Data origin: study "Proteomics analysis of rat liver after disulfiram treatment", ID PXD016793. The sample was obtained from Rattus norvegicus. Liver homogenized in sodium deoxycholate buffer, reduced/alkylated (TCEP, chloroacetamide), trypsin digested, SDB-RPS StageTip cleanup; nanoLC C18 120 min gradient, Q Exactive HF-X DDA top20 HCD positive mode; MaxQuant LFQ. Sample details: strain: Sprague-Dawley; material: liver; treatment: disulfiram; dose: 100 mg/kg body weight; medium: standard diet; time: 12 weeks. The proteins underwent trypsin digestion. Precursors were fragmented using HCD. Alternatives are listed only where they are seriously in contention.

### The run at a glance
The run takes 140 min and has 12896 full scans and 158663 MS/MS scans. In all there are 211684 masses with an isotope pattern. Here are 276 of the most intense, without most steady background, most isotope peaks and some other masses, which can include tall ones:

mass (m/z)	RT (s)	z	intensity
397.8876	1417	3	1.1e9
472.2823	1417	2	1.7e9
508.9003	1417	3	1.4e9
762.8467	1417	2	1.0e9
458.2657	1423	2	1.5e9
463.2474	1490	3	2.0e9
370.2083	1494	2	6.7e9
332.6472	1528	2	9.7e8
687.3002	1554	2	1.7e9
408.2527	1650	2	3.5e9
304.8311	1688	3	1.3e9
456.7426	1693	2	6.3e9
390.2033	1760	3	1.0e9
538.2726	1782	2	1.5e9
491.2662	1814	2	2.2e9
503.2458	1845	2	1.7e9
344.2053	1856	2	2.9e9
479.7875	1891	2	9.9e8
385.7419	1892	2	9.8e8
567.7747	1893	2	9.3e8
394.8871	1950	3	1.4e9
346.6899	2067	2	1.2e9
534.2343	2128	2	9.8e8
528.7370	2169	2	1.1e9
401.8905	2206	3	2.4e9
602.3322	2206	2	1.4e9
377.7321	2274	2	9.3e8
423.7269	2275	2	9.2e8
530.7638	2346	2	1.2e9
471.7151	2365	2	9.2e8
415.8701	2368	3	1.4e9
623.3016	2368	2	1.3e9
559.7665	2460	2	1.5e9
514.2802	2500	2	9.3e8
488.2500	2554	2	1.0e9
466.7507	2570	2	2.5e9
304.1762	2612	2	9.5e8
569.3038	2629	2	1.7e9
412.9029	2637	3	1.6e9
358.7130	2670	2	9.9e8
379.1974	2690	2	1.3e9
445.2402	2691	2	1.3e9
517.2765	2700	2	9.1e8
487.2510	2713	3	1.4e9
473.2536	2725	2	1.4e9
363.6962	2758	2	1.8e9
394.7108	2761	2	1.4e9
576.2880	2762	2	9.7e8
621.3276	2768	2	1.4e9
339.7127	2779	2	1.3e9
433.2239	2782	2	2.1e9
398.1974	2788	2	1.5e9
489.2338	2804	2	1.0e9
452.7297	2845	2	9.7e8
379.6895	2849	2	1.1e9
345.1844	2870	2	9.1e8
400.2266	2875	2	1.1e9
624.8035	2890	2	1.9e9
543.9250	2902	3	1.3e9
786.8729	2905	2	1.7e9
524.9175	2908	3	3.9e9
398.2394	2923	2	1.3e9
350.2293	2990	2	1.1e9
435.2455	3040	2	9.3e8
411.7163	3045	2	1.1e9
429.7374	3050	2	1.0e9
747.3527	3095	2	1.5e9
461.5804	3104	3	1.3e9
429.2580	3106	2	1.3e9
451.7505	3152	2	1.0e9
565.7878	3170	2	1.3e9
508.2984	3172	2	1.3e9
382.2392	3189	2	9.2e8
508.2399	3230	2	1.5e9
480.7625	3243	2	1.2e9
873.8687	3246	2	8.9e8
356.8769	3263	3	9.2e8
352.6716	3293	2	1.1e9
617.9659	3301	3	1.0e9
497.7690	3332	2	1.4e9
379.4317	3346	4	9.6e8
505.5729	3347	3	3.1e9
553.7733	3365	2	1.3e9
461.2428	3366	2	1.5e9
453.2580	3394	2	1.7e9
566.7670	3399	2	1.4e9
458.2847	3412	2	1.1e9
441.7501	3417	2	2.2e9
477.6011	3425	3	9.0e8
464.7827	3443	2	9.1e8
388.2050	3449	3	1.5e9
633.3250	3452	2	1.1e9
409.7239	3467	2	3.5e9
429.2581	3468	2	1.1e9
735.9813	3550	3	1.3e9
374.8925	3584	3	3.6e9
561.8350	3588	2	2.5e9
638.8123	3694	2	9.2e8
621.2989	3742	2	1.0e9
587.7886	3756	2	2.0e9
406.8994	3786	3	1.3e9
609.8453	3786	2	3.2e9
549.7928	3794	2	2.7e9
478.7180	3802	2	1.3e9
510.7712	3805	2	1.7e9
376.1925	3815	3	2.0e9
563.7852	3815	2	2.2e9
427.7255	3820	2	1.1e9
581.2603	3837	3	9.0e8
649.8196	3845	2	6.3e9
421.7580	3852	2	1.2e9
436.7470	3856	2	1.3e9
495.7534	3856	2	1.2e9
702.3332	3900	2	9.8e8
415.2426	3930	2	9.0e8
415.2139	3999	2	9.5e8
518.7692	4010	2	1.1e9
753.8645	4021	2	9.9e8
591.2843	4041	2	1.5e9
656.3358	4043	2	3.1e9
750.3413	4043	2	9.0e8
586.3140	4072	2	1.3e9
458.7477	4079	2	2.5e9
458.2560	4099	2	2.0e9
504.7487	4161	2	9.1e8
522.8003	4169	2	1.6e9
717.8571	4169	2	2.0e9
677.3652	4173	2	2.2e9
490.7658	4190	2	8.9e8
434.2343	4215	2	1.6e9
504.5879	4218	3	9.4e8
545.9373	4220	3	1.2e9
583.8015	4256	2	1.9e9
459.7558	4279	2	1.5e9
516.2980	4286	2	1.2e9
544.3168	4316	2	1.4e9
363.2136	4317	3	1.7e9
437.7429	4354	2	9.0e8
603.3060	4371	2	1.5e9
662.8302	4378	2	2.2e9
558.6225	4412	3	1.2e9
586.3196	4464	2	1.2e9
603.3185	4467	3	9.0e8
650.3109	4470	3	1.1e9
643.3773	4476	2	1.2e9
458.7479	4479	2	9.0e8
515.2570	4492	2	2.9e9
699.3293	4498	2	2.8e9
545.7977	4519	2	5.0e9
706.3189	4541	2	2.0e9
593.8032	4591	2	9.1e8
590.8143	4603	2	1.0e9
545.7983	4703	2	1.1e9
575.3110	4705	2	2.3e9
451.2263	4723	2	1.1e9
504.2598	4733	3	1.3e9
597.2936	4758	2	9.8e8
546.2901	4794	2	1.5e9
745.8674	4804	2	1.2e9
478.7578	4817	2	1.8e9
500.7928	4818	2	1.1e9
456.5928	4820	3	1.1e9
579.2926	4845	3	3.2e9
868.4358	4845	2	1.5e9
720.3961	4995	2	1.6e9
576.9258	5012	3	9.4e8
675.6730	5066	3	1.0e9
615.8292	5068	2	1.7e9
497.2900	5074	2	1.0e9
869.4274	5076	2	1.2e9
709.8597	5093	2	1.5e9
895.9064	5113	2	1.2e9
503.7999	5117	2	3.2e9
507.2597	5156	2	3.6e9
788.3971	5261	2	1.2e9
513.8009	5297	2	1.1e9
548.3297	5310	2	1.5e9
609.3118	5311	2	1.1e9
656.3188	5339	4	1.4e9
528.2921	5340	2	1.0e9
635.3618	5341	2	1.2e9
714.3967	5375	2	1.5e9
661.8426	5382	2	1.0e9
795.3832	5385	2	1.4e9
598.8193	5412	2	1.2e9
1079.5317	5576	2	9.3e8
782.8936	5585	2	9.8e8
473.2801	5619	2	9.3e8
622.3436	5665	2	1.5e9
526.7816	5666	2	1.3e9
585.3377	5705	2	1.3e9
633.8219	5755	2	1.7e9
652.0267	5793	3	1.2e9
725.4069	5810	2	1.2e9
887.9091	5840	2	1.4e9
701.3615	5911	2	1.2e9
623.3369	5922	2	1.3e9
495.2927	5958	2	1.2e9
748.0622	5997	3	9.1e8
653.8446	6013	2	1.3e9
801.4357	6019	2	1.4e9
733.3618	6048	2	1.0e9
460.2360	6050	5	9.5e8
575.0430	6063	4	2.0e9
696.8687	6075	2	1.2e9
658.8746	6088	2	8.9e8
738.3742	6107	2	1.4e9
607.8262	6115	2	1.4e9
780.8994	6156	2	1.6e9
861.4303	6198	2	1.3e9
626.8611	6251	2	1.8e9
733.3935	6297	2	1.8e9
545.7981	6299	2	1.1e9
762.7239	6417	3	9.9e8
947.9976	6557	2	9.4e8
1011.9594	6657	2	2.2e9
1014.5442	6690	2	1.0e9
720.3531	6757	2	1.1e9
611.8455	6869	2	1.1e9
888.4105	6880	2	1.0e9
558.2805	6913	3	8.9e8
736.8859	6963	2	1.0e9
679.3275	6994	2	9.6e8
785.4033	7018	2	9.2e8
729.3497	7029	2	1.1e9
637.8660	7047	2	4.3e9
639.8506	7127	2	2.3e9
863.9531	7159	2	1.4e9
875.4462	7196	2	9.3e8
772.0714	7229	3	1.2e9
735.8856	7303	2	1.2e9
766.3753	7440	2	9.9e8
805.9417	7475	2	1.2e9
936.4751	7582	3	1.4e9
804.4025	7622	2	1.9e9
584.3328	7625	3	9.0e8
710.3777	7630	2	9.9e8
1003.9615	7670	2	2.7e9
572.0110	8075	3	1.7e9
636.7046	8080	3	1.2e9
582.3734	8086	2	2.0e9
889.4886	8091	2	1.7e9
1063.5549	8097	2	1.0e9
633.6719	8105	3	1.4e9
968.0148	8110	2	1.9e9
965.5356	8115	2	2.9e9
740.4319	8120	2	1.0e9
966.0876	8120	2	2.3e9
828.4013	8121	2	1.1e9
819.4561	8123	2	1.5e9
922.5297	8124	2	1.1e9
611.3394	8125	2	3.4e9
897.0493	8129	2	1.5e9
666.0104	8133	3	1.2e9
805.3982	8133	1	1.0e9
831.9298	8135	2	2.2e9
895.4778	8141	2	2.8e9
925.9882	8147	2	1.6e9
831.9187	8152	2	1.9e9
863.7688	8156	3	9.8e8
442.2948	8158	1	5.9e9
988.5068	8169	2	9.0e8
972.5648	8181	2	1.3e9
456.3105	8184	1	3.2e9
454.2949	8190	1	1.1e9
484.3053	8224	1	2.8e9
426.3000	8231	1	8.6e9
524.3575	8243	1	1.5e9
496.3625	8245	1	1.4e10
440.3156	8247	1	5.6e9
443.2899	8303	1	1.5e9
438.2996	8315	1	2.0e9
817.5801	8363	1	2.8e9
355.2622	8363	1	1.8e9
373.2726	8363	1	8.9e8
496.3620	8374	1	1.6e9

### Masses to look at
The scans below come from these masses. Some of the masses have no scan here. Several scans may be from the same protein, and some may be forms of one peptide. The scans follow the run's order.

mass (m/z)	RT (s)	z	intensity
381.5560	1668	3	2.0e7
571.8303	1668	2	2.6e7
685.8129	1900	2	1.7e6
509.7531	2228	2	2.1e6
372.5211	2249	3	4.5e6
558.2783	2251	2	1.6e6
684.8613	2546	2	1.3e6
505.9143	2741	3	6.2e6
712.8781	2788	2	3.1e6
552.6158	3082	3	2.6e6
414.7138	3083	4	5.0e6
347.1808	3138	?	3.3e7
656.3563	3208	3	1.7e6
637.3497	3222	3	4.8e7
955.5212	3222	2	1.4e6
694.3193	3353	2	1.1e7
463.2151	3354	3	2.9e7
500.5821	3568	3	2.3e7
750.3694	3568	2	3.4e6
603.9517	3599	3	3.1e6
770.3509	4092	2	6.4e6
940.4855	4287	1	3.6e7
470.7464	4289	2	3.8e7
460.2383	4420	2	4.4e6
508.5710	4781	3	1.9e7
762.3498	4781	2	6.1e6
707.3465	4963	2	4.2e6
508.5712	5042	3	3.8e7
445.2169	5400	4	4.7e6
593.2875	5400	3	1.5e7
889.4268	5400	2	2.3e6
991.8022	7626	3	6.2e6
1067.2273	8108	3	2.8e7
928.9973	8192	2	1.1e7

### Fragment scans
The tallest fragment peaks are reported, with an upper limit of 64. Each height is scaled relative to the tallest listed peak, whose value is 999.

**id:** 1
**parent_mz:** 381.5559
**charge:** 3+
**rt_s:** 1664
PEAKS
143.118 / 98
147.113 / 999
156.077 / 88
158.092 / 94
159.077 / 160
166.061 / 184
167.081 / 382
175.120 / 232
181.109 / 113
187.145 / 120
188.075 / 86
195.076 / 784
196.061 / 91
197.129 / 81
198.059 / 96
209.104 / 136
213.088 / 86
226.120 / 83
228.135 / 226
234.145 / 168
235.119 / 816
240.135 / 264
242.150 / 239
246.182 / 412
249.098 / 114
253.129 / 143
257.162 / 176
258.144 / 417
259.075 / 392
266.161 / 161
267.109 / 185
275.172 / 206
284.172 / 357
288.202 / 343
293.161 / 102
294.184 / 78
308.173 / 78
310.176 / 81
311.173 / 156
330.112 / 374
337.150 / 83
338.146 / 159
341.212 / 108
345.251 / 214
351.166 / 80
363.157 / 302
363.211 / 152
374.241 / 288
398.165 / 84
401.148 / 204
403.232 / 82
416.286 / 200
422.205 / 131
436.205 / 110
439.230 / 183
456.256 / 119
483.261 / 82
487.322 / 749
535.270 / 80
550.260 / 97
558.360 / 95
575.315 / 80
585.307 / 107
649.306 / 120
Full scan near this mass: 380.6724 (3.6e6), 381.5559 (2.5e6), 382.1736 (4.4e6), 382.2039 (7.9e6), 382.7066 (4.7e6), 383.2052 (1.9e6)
Peak labels:
147.113,y1
275.172,y2
374.241,y3
487.322,y4
558.360,y5
258.144,b2
585.307,b5
257.162,y2-H2O
240.135,b2-H2O
311.173,b3-H2O
439.230,b4-H2O
456.256,internal-KAQQ
Top candidate: EKAQQALVQK
Estimated confidence: near certain

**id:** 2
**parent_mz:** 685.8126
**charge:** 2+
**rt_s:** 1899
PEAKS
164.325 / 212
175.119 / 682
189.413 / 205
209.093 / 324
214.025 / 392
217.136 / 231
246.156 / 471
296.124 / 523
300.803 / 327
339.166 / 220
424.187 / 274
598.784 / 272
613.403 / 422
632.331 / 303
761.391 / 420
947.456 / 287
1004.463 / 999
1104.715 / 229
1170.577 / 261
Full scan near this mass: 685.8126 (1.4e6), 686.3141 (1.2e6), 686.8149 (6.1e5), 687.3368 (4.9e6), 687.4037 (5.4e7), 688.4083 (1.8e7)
Peak labels:
175.119,y1
246.156,y2
632.331,y5
761.391,y6
947.456,y8
1004.463,y9
209.093,b2
296.124,b3
424.187,b5
Top candidate: [-17.0265]-QPSAGGEEEEKAR
Estimated confidence: near certain

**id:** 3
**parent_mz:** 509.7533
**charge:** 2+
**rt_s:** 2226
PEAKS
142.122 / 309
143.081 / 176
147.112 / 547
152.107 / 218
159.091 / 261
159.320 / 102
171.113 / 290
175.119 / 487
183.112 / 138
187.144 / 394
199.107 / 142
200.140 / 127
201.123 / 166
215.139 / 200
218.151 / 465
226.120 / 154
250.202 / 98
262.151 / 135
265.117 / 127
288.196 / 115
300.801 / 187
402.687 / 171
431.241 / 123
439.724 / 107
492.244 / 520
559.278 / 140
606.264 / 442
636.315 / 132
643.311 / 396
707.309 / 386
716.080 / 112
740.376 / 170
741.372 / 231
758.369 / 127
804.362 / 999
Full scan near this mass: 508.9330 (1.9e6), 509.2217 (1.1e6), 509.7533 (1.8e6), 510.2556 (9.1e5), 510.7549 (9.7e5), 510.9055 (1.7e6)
Peak labels:
175.119,y1
606.264,y5
707.309,y6
804.362,y7
402.687,y7++
215.139,b2
187.144,a2
Top candidate: LTPTNGEMR
Estimated confidence: likely

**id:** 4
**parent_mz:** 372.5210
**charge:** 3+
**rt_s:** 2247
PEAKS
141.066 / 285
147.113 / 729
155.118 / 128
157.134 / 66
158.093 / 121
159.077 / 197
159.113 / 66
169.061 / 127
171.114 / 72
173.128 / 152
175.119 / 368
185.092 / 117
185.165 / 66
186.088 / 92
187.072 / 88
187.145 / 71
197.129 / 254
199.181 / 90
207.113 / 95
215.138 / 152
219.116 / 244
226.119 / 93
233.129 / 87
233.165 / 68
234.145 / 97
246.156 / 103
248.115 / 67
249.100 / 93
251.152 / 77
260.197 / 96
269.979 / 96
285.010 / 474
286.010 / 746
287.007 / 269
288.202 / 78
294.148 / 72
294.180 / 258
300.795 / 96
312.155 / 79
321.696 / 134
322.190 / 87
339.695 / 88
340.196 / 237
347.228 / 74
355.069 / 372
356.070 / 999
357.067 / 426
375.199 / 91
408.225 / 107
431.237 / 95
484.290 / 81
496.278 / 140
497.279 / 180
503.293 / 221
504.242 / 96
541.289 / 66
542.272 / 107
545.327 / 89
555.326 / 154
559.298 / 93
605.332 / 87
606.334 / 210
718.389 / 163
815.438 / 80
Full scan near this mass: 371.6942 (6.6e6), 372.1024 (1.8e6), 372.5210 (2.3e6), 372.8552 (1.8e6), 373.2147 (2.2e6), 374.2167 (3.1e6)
Peak labels:
147.113,y1
234.145,y2
347.228,y3
484.290,y4
555.326,y5
718.389,y6
815.438,y7
408.225,y7++
186.088,b2
169.061,b2-NH3
158.093,a2
Top candidate: ANDPYAHLSK
Estimated confidence: near certain

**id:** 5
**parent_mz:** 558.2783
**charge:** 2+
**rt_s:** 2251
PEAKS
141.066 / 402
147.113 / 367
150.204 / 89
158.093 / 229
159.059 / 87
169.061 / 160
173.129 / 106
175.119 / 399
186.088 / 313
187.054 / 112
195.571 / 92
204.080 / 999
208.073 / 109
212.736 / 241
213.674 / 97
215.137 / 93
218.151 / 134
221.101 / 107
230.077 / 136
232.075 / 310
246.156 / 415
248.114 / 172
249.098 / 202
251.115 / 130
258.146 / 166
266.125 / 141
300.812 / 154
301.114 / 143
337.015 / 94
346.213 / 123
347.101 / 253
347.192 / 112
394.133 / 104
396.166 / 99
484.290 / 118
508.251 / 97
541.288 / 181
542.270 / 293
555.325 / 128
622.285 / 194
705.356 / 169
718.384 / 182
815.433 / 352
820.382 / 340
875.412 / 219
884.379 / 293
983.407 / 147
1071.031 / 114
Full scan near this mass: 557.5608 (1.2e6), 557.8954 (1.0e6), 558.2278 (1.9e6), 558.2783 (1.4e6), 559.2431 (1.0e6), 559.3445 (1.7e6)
The same neutral mass as scan 4, at another charge and at about the same time. Shared peaks include scan 4's b2, y1, y4, y5, y6 and y7.
Peak labels:
147.113,y1
484.290,y4
555.325,y5
718.384,y6
815.433,y7
186.088,b2
301.114,b3
169.061,b2-NH3
158.093,a2
Top candidate: ANDPYAHLSK
Estimated confidence: near certain

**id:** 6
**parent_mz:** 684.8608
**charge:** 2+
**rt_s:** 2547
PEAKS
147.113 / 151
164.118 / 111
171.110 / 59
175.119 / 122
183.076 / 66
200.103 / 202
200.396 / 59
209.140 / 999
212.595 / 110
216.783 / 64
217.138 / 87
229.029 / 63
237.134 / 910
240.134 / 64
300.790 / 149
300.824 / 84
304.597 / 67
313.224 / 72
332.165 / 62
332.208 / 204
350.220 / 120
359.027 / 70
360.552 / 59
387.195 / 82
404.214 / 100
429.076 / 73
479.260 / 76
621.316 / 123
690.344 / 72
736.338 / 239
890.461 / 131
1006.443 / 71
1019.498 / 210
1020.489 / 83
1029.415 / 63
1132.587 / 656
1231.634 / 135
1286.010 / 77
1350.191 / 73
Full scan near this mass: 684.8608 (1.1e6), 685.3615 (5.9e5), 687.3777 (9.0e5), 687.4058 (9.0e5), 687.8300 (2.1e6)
Peak labels:
147.113,y1
404.214,y3
690.344,y6
890.461,y8
1019.498,y9
1132.587,y10
1231.634,y11
237.134,b2
350.220,b3
479.260,b4
332.208,b3-H2O
209.140,a2
200.103,internal-AQ
Top candidate: HVIQ[+0.9840]SISAQQEK
Estimated confidence: near certain

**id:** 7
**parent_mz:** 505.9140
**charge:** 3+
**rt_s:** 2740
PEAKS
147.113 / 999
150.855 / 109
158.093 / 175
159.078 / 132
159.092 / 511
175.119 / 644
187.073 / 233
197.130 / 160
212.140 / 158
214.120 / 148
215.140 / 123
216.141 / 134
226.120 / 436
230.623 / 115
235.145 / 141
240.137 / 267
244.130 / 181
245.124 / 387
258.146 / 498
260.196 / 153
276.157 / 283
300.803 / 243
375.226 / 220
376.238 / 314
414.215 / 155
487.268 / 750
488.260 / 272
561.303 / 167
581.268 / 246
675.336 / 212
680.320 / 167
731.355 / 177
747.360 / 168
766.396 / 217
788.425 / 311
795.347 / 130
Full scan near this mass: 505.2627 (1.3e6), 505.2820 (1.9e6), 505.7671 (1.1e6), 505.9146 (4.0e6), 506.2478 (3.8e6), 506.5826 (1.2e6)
Peak labels:
147.113,y1
276.157,y2
375.226,y3
561.303,y4
675.336,y5
788.425,y6
258.146,b2
581.268,b5
240.137,b2-H2O
414.215,internal-INW
159.092,immonium W
Top candidate: KEGEHM[+15.9949]INWVEK
Estimated confidence: near certain

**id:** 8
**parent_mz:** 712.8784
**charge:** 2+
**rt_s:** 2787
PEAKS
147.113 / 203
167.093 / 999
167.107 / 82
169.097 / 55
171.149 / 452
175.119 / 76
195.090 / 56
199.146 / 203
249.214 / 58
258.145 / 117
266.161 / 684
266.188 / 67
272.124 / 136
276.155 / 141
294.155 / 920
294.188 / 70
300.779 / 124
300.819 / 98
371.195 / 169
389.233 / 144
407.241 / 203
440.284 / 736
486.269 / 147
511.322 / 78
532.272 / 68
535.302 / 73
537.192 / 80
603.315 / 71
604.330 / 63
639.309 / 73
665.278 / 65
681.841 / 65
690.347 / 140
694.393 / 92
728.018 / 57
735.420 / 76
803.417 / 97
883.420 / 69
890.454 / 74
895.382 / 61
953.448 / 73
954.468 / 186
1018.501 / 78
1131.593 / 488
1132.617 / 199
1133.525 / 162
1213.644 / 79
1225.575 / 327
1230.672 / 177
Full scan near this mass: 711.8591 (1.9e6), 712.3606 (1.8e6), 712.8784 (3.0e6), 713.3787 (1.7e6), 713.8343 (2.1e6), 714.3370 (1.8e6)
Compared with scan 6, the neutral mass is about 56.04 Da heavier. The peaks in common include that scan's y1, y6 and y8. Moved by the same mass: scan 6's b4 to 535.302.
Peak labels:
147.113,y1
276.155,y2
532.272,y4
603.315,y5
690.347,y6
803.417,y7
890.454,y8
1018.501,y9
1131.593,y10
1230.672,y11
294.155,b2
407.241,b3
535.302,b4
735.420,b6
258.145,y2-H2O
1213.644,y11-NH3
389.233,b3-H2O
604.330,b5-H2O
167.093,a1
266.161,a2
Top candidate: H[+57.0215]VIQSISAQQEK
Estimated confidence: likely
Alternative assignments: [+57.0215]-HVIQSISAQQEK [long shot]
Positional isomers that this scan does not fully resolve.

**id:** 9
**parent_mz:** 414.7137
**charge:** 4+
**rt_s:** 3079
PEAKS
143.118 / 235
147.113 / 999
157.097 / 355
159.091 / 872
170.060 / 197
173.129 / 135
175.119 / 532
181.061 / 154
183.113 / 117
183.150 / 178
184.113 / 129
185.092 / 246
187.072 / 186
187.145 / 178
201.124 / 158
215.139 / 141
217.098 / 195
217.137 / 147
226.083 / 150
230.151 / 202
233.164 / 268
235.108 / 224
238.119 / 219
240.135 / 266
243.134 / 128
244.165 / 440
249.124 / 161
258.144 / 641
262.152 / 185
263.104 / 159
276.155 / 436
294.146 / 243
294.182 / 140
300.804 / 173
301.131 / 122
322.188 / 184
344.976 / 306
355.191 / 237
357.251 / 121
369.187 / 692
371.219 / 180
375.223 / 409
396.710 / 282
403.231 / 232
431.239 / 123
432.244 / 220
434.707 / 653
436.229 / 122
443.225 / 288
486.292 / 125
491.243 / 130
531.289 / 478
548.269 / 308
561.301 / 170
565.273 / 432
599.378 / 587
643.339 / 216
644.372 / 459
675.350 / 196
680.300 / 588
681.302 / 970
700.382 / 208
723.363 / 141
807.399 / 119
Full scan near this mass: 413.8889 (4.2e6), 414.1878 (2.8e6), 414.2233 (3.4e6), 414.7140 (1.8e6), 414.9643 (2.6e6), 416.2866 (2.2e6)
Compared with scan 7, this peptide measures about 140.11 Da heavier. Shared peaks include scan 7's y1, y2, y3, y4 and y5.
Peak labels:
147.113,y1
276.155,y2
375.223,y3
561.301,y4
675.350,y5
369.187,b6++
434.707,b7++
548.269,b9++
258.144,y2-H2O
159.091,immonium W
Top candidate: RKEGEHMINWVEK
Estimated confidence: near certain

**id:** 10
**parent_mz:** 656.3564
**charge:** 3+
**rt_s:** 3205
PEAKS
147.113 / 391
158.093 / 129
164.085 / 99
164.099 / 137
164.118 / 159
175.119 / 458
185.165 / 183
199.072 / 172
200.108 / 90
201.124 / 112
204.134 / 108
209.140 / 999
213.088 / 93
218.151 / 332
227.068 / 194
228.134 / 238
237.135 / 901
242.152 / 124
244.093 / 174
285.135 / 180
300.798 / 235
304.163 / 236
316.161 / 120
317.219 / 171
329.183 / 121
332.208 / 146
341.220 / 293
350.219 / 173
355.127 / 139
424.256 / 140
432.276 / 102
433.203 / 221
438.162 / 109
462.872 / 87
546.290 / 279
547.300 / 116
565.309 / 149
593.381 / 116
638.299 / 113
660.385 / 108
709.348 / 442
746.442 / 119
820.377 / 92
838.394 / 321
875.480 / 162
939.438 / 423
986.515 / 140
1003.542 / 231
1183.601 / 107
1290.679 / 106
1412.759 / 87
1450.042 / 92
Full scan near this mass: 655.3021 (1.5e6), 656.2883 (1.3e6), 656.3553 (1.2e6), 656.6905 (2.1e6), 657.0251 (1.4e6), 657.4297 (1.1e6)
Relative to scan 6, this peptide measures about 598.34 Da heavier. Shared peaks include that scan's b2, b3 and y1.
Peak labels:
147.113,y1
218.151,y2
746.442,y6
875.480,y7
1003.542,y8
237.135,b2
350.219,b3
565.309,b5
201.124,y2-NH3
986.515,y8-NH3
332.208,b3-H2O
547.300,b5-H2O
660.385,b6-H2O
209.140,a2
329.183,internal-IQS
341.220,internal-VIQ
Top candidate: HVIQSISAQQEK[+57.0215]ETIAK
Estimated confidence: likely
Alternative assignments: HVIQSISAQQEKE[+57.0215]TIAK [long shot]
Positional isomers that this scan does not fully resolve.

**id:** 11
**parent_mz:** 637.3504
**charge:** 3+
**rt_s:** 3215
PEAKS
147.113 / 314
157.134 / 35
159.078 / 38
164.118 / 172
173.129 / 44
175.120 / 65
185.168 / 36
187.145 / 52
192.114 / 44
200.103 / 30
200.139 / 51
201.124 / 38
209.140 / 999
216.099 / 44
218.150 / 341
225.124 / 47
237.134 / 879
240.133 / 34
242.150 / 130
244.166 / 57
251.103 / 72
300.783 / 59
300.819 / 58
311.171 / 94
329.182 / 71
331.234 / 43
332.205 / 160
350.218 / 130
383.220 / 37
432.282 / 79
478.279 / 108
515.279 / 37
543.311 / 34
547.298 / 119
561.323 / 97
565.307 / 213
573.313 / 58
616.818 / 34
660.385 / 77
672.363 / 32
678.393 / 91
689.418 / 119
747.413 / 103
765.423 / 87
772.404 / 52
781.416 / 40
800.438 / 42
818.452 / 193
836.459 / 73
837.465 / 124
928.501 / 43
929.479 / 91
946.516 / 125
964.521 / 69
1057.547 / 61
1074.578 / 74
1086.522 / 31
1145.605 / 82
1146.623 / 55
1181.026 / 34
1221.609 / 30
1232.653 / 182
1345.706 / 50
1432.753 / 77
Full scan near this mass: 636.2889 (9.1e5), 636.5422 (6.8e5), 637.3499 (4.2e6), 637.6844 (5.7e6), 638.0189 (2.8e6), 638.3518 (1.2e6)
Against scan 6, this peptide measures about 541.32 Da heavier. The peaks in common include scan 6's b2, b3 and y1.
Peak labels:
147.113,y1
218.150,y2
331.234,y3
432.282,y4
561.323,y5
689.418,y6
818.452,y7
946.516,y8
1074.578,y9
1145.605,y10
573.313,y10++
1232.653,y11
616.818,y11++
1432.753,y13
837.465,y15++
237.134,b2
350.218,b3
478.279,b4
565.307,b5
678.393,b6
765.423,b7
383.220,b7++
836.459,b8
964.521,b9
1221.609,b11
200.139,y2-H2O
201.124,y2-NH3
543.311,y5-H2O
800.438,y7-H2O
928.501,y8-H2O
929.479,y8-NH3
1057.547,y9-NH3
772.404,y14-NH3++
332.205,b3-H2O
547.298,b5-H2O
660.385,b6-H2O
747.413,b7-H2O
209.140,a2
159.078,internal-SA
200.103,internal-AQ
216.099,internal-QS
242.150,internal-IQ
311.171,internal-IQS-H2O
329.182,internal-IQS
Top candidate: HVIQSISAQQEKETIAK
Estimated confidence: near certain

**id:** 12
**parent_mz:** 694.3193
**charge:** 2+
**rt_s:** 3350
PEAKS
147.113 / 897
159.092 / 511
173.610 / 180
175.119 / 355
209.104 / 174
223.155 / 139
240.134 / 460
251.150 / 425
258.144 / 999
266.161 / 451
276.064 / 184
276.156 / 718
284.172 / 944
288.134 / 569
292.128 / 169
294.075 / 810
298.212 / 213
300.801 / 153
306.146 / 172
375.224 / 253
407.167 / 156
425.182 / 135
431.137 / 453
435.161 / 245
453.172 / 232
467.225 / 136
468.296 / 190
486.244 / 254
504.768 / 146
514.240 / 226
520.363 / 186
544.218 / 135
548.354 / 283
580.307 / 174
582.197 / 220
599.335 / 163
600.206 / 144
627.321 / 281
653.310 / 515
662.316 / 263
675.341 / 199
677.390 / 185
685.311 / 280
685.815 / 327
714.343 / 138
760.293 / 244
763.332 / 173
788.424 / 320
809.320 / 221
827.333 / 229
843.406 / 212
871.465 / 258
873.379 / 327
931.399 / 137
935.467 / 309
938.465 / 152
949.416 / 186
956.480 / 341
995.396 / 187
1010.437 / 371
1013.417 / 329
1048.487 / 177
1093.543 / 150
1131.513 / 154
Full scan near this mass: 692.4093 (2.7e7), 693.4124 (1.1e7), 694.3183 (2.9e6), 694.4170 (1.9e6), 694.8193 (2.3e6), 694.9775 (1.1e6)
Against scan 7, this peptide measures about 128.10 Da lighter. The peaks in common include that scan's y1, y2, y3, y5 and y6. Shifted by that mass: that scan's b5 to 453.172 (b4 here).
Peak labels:
147.113,y1
276.156,y2
375.224,y3
675.341,y5
788.424,y6
935.467,y7
453.172,b4
600.206,b5
827.333,b7
1013.417,b8
258.144,y2-H2O
871.465,y7-CH4SO
435.161,b4-H2O
582.197,b5-H2O
763.332,b7-CH4SO
809.320,b7-H2O
949.416,b8-CH4SO
995.396,b8-H2O
1048.487,b9-CH4SO
662.316,prec-CH4SO++
685.311,prec-H2O++
685.815,prec-NH3++
159.092,immonium W
Top candidate: EGEHM[+15.9949]INWVEK
Estimated confidence: near certain

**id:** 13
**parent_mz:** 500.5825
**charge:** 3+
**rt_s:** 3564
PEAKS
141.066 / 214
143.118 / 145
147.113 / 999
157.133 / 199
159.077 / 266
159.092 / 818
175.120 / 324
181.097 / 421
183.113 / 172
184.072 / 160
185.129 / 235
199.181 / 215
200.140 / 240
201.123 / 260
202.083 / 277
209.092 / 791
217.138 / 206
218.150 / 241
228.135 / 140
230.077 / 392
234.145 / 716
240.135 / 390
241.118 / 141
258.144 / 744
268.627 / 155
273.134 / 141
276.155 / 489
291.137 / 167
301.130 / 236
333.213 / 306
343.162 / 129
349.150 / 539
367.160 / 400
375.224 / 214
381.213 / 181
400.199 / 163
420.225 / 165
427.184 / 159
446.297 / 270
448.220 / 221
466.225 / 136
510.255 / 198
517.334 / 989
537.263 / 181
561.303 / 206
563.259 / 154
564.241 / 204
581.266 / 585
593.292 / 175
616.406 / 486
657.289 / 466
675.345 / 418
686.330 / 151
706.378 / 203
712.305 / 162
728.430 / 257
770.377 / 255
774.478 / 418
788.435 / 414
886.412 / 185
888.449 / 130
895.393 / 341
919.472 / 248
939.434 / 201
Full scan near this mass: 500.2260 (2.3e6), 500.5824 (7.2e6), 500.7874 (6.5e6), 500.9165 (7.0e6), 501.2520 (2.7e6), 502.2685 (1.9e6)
Against scan 7, the neutral mass is about 15.99 Da lighter. Recurring here: scan 7's b2, b5, y1, y2, y3, y4, y5 and y6.
Peak labels:
147.113,y1
276.155,y2
375.224,y3
561.303,y4
675.345,y5
788.435,y6
919.472,y7
593.292,y9++
258.144,b2
581.266,b5
291.137,b5++
712.305,b6
939.434,b8
563.259,b9++
240.135,b2-H2O
241.118,b2-NH3
427.184,b4-NH3
564.241,b5-NH3
400.199,internal-NWV
159.092,immonium W
Top candidate: KEGEHMINWVEK
Estimated confidence: near certain
Apparently also in the isolation window: EPGTVALVSK, charge 2, m/z 500.79; its peaks: y2 234.145, y3 333.213, y4 446.297, y5 517.334, y6 616.406

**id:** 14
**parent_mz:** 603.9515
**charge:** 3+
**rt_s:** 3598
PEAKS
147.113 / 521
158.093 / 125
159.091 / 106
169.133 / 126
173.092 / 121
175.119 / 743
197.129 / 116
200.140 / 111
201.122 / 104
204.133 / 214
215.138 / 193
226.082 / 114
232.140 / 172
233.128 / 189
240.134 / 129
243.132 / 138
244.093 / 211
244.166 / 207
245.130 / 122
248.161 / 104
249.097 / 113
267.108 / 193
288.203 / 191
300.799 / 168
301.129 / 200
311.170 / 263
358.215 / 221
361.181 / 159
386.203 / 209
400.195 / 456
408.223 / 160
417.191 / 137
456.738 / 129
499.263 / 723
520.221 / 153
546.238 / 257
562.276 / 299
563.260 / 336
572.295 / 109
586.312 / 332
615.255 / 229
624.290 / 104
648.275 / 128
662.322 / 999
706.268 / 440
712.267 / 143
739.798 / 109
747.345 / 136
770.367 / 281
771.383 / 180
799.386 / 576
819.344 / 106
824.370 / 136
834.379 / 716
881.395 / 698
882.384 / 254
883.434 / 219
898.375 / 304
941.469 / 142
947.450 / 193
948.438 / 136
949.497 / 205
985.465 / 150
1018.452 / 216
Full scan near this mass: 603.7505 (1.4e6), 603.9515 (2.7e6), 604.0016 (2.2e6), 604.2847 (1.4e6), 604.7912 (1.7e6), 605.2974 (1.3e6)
Peak labels:
175.119,y1
898.375,y7
499.263,b4
662.322,b5
799.386,b6
400.195,b6++
456.738,b7++
158.093,y1-NH3
520.221,y4-CH4SO
648.275,y5-CH4SO
747.345,y6-CH4SO
834.379,y7-CH4SO
Top candidate: NRLDYHISVQDM[+15.9949]M[+15.9949]R
Estimated confidence: very likely

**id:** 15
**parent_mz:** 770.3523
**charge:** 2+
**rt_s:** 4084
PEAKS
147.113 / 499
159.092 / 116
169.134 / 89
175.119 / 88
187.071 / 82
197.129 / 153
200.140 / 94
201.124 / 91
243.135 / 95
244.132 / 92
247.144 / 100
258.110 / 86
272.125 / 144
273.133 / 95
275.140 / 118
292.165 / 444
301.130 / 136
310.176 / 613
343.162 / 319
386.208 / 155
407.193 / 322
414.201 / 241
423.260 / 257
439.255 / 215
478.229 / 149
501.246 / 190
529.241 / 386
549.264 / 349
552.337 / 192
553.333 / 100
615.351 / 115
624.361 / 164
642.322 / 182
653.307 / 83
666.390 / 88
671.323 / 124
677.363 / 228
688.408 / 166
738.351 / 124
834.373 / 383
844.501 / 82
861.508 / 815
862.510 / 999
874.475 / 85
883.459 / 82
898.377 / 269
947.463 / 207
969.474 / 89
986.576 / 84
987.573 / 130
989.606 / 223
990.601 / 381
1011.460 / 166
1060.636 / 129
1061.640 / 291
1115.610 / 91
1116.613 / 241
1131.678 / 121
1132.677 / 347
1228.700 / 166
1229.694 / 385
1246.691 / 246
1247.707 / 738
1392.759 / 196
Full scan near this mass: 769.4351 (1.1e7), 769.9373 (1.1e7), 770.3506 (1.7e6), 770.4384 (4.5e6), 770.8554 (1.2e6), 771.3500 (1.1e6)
Relative to scan 14, the neutral mass is about 270.14 Da lighter. Recurring here: that scan's y1 and y7. Moved by the same mass: that scan's b6 to 529.241 (b4 here).
Peak labels:
175.119,y1
898.377,y7
1011.460,y8
529.241,b4
642.322,b5
834.373,y7-CH4SO
947.463,y8-CH4SO
201.124,a2
501.246,a4
738.351,prec-CH4SO++
Top candidate: LDYHISVQDM[+15.9949]M[+15.9949]R
Estimated confidence: very likely
Apparently also in the isolation window: YKDAAKPVIELYK, charge 2, m/z 769.44; its peaks: y1 147.113, b2 292.165, y2 310.176, b3 407.193, y3 423.260, b4 478.229, b5 549.264, b6 677.363, y7 861.508, y8 989.606, y9 1060.636, b10 1115.610, y10 1131.678, b11 1228.700

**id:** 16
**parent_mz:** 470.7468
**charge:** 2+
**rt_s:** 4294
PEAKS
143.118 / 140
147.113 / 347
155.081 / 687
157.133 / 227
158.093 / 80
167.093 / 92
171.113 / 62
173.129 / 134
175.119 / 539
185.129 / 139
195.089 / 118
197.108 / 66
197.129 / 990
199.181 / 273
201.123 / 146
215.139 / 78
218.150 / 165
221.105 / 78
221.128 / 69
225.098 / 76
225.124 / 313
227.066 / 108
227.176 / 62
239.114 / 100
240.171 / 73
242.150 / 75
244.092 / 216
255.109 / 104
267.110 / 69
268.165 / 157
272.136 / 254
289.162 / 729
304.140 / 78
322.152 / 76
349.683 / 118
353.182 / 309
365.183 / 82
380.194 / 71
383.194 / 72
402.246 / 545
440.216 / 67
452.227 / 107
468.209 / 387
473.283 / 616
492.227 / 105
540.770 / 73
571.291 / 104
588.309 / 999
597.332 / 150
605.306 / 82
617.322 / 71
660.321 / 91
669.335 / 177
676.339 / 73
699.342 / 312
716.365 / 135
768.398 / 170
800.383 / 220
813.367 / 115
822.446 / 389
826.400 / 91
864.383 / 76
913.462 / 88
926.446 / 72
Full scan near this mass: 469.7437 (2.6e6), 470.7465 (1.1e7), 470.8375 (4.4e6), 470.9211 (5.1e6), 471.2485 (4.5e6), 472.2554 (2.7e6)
Peak labels:
175.119,y1
289.162,y2
402.246,y3
473.283,y4
588.309,y5
716.365,y6
225.124,b2
353.182,b3
468.209,b4
158.093,y1-NH3
272.136,y2-NH3
699.342,y6-NH3
349.683,y6-H2O++
197.129,a2
440.216,a4
157.133,internal-AI-CO
185.129,internal-AI
242.150,internal-IQ
244.092,internal-QD
Top candidate: [-17.0265]-QIQDAINR
Estimated confidence: near certain

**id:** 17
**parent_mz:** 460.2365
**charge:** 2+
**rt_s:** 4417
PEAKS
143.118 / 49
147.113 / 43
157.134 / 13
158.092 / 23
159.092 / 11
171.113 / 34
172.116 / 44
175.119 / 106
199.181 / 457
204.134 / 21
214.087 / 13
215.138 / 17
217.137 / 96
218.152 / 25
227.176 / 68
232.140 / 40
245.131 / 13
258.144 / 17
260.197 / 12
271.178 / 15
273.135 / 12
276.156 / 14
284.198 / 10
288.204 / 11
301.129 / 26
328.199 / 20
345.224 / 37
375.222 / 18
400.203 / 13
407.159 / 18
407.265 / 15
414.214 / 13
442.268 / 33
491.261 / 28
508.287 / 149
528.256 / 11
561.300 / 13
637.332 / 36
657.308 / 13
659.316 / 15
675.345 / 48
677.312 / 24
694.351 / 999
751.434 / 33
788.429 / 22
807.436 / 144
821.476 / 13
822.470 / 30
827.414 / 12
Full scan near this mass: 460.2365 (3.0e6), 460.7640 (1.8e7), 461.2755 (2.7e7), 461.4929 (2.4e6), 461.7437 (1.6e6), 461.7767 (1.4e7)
Relative to scan 13, the neutral mass is about 580.27 Da lighter. The peaks in common include scan 13's y1, y2, y3, y4, y5 and y6.
Peak labels:
147.113,y1
276.156,y2
375.222,y3
561.300,y4
675.345,y5
788.429,y6
245.131,b2
258.144,y2-H2O
217.137,a2
159.092,immonium W
Top candidate: MINWVEK
Estimated confidence: very likely

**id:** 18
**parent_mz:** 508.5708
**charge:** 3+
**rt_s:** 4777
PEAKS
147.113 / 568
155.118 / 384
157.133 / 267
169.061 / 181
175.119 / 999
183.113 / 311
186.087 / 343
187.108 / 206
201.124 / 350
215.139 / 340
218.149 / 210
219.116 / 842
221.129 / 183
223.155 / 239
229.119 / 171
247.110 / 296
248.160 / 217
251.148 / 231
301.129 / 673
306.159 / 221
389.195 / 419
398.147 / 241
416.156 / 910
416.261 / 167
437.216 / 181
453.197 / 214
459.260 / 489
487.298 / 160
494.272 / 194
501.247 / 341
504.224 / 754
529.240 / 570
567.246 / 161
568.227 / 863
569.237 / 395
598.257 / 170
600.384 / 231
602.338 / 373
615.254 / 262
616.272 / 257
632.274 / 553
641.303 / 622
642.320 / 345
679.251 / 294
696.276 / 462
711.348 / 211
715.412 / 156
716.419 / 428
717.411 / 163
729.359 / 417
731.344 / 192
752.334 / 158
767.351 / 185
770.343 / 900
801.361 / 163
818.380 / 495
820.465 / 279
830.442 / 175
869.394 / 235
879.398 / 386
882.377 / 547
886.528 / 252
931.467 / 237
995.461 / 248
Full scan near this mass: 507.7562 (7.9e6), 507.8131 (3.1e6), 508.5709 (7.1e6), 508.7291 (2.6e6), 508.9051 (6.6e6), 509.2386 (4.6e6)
Relative to scan 15, the neutral mass is about 16.00 Da lighter. Recurring here: scan 15's b4, b5 and y1. Shifted by that mass: that scan's y7 to 882.377, y8 to 995.461.
Peak labels:
175.119,y1
306.159,y2
453.197,y3
568.227,y4
696.276,y5
882.377,y7
995.461,y8
229.119,b2
529.240,b4
642.320,b5
729.359,b6
389.195,y3-CH4SO
504.224,y4-CH4SO
679.251,y5-NH3
731.344,y6-CH4SO
818.380,y7-CH4SO
931.467,y8-CH4SO
711.348,b6-H2O
201.124,a2
501.247,a4
416.156,internal-DYH
Top candidate: LDYHISVQDM[+15.9949]MR
Estimated confidence: very likely
Alternative assignments: LDYHISVQDMM[+15.9949]R [long shot]
Positional isomers that this scan does not fully resolve.

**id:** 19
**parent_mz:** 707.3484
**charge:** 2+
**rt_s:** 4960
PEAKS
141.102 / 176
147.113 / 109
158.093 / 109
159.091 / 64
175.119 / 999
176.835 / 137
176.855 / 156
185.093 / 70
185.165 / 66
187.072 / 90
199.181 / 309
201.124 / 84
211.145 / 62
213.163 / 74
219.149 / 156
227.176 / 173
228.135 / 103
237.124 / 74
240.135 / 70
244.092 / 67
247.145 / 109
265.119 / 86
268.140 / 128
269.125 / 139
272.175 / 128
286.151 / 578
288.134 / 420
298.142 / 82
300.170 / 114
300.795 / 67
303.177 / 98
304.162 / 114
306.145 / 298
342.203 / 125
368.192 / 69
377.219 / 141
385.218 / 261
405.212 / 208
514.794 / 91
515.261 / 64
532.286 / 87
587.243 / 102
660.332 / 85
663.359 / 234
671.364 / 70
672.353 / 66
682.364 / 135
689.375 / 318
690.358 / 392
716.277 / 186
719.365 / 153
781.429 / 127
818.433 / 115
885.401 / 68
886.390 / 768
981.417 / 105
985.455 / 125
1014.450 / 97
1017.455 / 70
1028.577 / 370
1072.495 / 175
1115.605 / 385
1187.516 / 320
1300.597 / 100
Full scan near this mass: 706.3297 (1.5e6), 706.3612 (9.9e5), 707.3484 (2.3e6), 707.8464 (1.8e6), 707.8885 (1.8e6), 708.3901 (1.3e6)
Peak labels:
175.119,y1
286.151,y2
587.243,y5
886.390,y8
985.455,y9
1072.495,y10
1187.516,y11
1300.597,y12
227.176,b2
342.203,b3
158.093,y1-NH3
268.140,y2-H2O
269.125,y2-NH3
199.181,a2
Top candidate: ILDSVGIEADDE[-18.0106]R
Estimated confidence: likely
Alternative assignments: ILDSVGIEAD[-18.0106]DER [long shot]; ILDSVGIEADD[-18.0106]ER [long shot]
Positional isomers that this scan does not fully resolve.

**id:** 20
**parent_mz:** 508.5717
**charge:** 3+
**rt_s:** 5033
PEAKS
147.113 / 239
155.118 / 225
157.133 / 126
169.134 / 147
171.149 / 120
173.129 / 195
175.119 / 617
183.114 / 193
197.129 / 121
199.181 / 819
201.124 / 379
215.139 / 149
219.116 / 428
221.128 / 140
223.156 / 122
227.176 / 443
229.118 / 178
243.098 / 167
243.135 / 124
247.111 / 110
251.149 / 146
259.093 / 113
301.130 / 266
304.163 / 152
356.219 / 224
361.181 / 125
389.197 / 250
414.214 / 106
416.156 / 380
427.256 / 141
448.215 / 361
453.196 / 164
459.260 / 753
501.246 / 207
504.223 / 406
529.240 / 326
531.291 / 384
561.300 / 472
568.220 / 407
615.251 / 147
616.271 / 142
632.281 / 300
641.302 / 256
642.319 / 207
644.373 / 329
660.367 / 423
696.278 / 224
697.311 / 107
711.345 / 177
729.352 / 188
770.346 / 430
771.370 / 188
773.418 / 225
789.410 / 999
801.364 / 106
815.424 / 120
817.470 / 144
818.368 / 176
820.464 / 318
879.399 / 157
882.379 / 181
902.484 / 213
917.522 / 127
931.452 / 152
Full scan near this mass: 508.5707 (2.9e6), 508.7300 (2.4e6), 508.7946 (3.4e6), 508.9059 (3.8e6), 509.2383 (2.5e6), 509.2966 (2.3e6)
Peak labels:
175.119,y1
453.196,y3
568.220,y4
696.278,y5
882.379,y7
229.118,b2
529.240,b4
642.319,b5
729.352,b6
389.197,y3-CH4SO
504.223,y4-CH4SO
632.281,y5-CH4SO
711.345,b6-H2O
201.124,a2
501.246,a4
Top candidate: LDYHISVQDMM[+15.9949]R
Estimated confidence: toss-up
Alternative assignments: LDYHISVQDM[+15.9949]MR [toss-up]
Positional isomers that this scan does not fully resolve.
Apparently also in the isolation window: LLEVLSGER, charge 2, m/z 508.29; its peaks: b2 227.176, y2 304.163, b3 356.219, y3 361.181, y4 448.215, y5 561.300, y6 660.367, y7 789.410

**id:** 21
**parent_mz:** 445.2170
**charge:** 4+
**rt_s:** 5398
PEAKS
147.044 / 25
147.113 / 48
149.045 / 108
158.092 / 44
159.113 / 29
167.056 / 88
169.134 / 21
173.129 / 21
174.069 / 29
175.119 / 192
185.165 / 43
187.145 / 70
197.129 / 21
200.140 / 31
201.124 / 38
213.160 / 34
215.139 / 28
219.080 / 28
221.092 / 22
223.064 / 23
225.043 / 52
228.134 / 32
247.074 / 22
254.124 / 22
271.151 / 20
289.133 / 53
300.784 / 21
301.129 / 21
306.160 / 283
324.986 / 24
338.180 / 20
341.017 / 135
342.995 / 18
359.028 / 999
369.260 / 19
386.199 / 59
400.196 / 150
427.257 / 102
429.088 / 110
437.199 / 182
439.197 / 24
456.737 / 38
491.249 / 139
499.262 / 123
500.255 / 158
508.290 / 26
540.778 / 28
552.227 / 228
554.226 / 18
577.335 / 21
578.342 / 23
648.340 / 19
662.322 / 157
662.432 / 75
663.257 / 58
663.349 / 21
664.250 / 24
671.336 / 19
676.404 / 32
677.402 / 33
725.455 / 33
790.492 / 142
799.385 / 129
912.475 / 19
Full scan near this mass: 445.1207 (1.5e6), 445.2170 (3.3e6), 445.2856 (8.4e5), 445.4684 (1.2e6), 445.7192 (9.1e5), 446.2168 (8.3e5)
Relative to scan 14, the neutral mass is about 31.99 Da lighter. The peaks in common include scan 14's b4, b5, b6, b6++, b7++ and y1.
Peak labels:
175.119,y1
306.160,y2
437.199,y3
552.227,y4
271.151,b2
499.262,b4
662.322,b5
799.385,b6
400.196,b6++
912.475,b7
456.737,b7++
500.255,b8++
671.336,b11++
158.092,y1-NH3
289.133,y2-NH3
663.257,y5-NH3
254.124,b2-NH3
491.249,b8-H2O++
540.778,b9-H2O++
173.129,internal-IS-CO
200.140,internal-VQ-CO
201.124,internal-IS
219.080,internal-DM-CO
228.134,internal-VQ
247.074,internal-DM
301.129,internal-YH
338.180,internal-HIS
Top candidate: NRLDYHISVQDMMR
Estimated confidence: near certain

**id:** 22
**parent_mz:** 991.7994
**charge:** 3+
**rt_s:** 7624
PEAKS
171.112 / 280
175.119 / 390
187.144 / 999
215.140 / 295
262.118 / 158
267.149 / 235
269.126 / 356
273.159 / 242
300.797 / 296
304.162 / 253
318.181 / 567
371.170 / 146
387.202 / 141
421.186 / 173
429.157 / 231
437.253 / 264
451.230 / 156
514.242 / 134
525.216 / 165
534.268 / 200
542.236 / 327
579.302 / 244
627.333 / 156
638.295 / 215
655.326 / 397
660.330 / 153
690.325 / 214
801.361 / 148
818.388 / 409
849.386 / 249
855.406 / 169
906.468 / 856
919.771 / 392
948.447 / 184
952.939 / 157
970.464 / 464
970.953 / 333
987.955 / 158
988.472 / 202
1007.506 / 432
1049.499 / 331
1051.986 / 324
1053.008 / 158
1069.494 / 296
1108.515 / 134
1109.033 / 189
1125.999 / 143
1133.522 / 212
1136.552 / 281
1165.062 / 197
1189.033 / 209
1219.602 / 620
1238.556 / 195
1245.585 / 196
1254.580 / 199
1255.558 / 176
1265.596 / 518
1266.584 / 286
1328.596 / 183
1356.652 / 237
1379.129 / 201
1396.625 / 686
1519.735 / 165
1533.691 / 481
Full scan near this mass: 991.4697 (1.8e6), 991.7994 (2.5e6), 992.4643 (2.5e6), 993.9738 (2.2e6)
Peak labels:
175.119,y1
906.468,y7
1007.506,y8
1136.552,y9
1265.596,y10
1396.625,y11
1533.691,y12
987.955,y16++
1069.494,y17++
1328.596,y21++
171.112,b2
318.181,b3
1133.522,b19++
690.325,b6-H2O
818.388,b7-H2O
1189.033,b20-H2O++
Top candidate: IGFFN[+0.9840]QQYAEQLHMEETPTEYLQR
Estimated confidence: toss-up
Alternative assignments: IGFFNQQYAEQLHMEETPTEYLQR as its M+1 isotope [long shot]; IGFFNQ[+0.9840]QYAEQLHMEETPTEYLQR [long shot]

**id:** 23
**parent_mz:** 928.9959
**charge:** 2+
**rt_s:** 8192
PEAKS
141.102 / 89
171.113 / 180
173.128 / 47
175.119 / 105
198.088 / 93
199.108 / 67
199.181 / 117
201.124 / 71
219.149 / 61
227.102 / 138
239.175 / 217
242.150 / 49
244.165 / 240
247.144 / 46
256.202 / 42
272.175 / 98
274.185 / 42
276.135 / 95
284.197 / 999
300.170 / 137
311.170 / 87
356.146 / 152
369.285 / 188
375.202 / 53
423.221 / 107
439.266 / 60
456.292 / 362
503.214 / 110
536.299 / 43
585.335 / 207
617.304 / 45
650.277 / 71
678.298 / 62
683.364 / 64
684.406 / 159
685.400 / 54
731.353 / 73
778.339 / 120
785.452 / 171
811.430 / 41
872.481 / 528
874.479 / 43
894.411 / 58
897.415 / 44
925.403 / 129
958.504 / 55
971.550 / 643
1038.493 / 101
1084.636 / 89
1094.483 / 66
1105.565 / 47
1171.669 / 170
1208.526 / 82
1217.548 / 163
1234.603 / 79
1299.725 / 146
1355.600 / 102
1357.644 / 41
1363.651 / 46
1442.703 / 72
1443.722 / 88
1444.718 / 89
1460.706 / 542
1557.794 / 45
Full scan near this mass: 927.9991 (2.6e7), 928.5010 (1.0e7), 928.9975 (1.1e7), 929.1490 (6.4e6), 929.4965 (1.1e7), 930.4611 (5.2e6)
Peak labels:
423.221,y3
536.299,y4
683.364,y5
811.430,y6
958.504,y7
1105.565,y8
1234.603,y9
1363.651,y10
1460.706,y11
171.113,b2
284.197,b3
242.150,y2-H2O
1442.703,y11-H2O
256.202,a3
356.146,internal-PEE
503.214,internal-PEEF
650.277,internal-PEEFF
778.339,internal-PEEFFQ
Top candidate: LGLIPEEFFQFLYP[+15.9949]K
Estimated confidence: likely

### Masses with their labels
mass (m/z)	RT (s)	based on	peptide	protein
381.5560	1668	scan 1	EKAQQALVQK	Atp5pb
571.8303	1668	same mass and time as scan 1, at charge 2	EKAQQALVQK	Atp5pb
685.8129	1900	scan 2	[-17.0265]-QPSAGGEEEEKAR	Ccar2
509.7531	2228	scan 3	LTPTNGEMR (uncertain)	Abcf1, if the peptide is right
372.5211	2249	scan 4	ANDPYAHLSK	Abcf1
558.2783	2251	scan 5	ANDPYAHLSK	Abcf1
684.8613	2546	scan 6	HVIQ[+0.9840]SISAQQEK	Atp5pb
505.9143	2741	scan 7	KEGEHM[+15.9949]INWVEK	Atp5pb
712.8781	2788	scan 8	H[+57.0215]VIQSISAQQEK (site uncertain)	Atp5pb
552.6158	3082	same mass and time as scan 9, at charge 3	RKEGEHMINWVEK	Atp5pb
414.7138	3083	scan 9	RKEGEHMINWVEK	Atp5pb
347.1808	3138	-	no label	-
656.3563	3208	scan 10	HVIQSISAQQEK[+57.0215]ETIAK (uncertain)	Atp5pb, if the peptide is right
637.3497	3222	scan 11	HVIQSISAQQEKETIAK	Atp5pb
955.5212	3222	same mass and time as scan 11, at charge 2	HVIQSISAQQEKETIAK	Atp5pb
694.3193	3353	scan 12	EGEHM[+15.9949]INWVEK	Atp5pb
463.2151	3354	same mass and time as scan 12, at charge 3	EGEHM[+15.9949]INWVEK	Atp5pb
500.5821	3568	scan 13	KEGEHMINWVEK	Atp5pb
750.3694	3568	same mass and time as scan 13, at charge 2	KEGEHMINWVEK	Atp5pb
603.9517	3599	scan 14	NRLDYHISVQDM[+15.9949]M[+15.9949]R	Atp5pb
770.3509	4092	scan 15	LDYHISVQDM[+15.9949]M[+15.9949]R	Atp5pb
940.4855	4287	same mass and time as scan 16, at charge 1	[-17.0265]-QIQDAINR	Atp5pb
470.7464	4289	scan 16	[-17.0265]-QIQDAINR	Atp5pb
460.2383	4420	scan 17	MINWVEK	Atp5pb
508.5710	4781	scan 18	LDYHISVQDM[+15.9949]MR (site uncertain)	Atp5pb
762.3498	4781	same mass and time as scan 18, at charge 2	LDYHISVQDM[+15.9949]MR (site uncertain)	Atp5pb
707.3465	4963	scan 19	ILDSVGIEADDE[-18.0106]R (site uncertain)	Rplp2
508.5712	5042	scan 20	LDYHISVQDMM[+15.9949]R (site uncertain)	Atp5pb
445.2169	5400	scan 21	NRLDYHISVQDMMR	Atp5pb
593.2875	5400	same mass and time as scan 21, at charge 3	NRLDYHISVQDMMR	Atp5pb
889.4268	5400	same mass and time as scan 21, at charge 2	NRLDYHISVQDMMR	Atp5pb
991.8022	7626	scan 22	IGFFN[+0.9840]QQYAEQLHMEETPTEYLQR (modification uncertain)	Abcf1
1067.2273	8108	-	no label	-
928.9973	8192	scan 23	LGLIPEEFFQFLYP[+15.9949]K (uncertain)	Atp5pb, if the peptide is right

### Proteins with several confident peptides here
- Scans 1, 6, 7, 8, 9, 11, 12, 13, 14, 15, 16, 17, 18, 20 and 21: 10 peptides of ATP synthase peripheral stalk subunit b, mitochondrial (Atp5pb, P19511). These scans cover residues 145-162 and 195-238 of its 256 residues. Scans 10 and 23 may belong here too.
- Scans 4, 5 and 22: 2 peptides of ATP-binding cassette sub-family F member 1 (Abcf1, Q6MG08). These scans cover residues 240-249 and 684-707 of its 839 residues. Scan 3 may belong here too.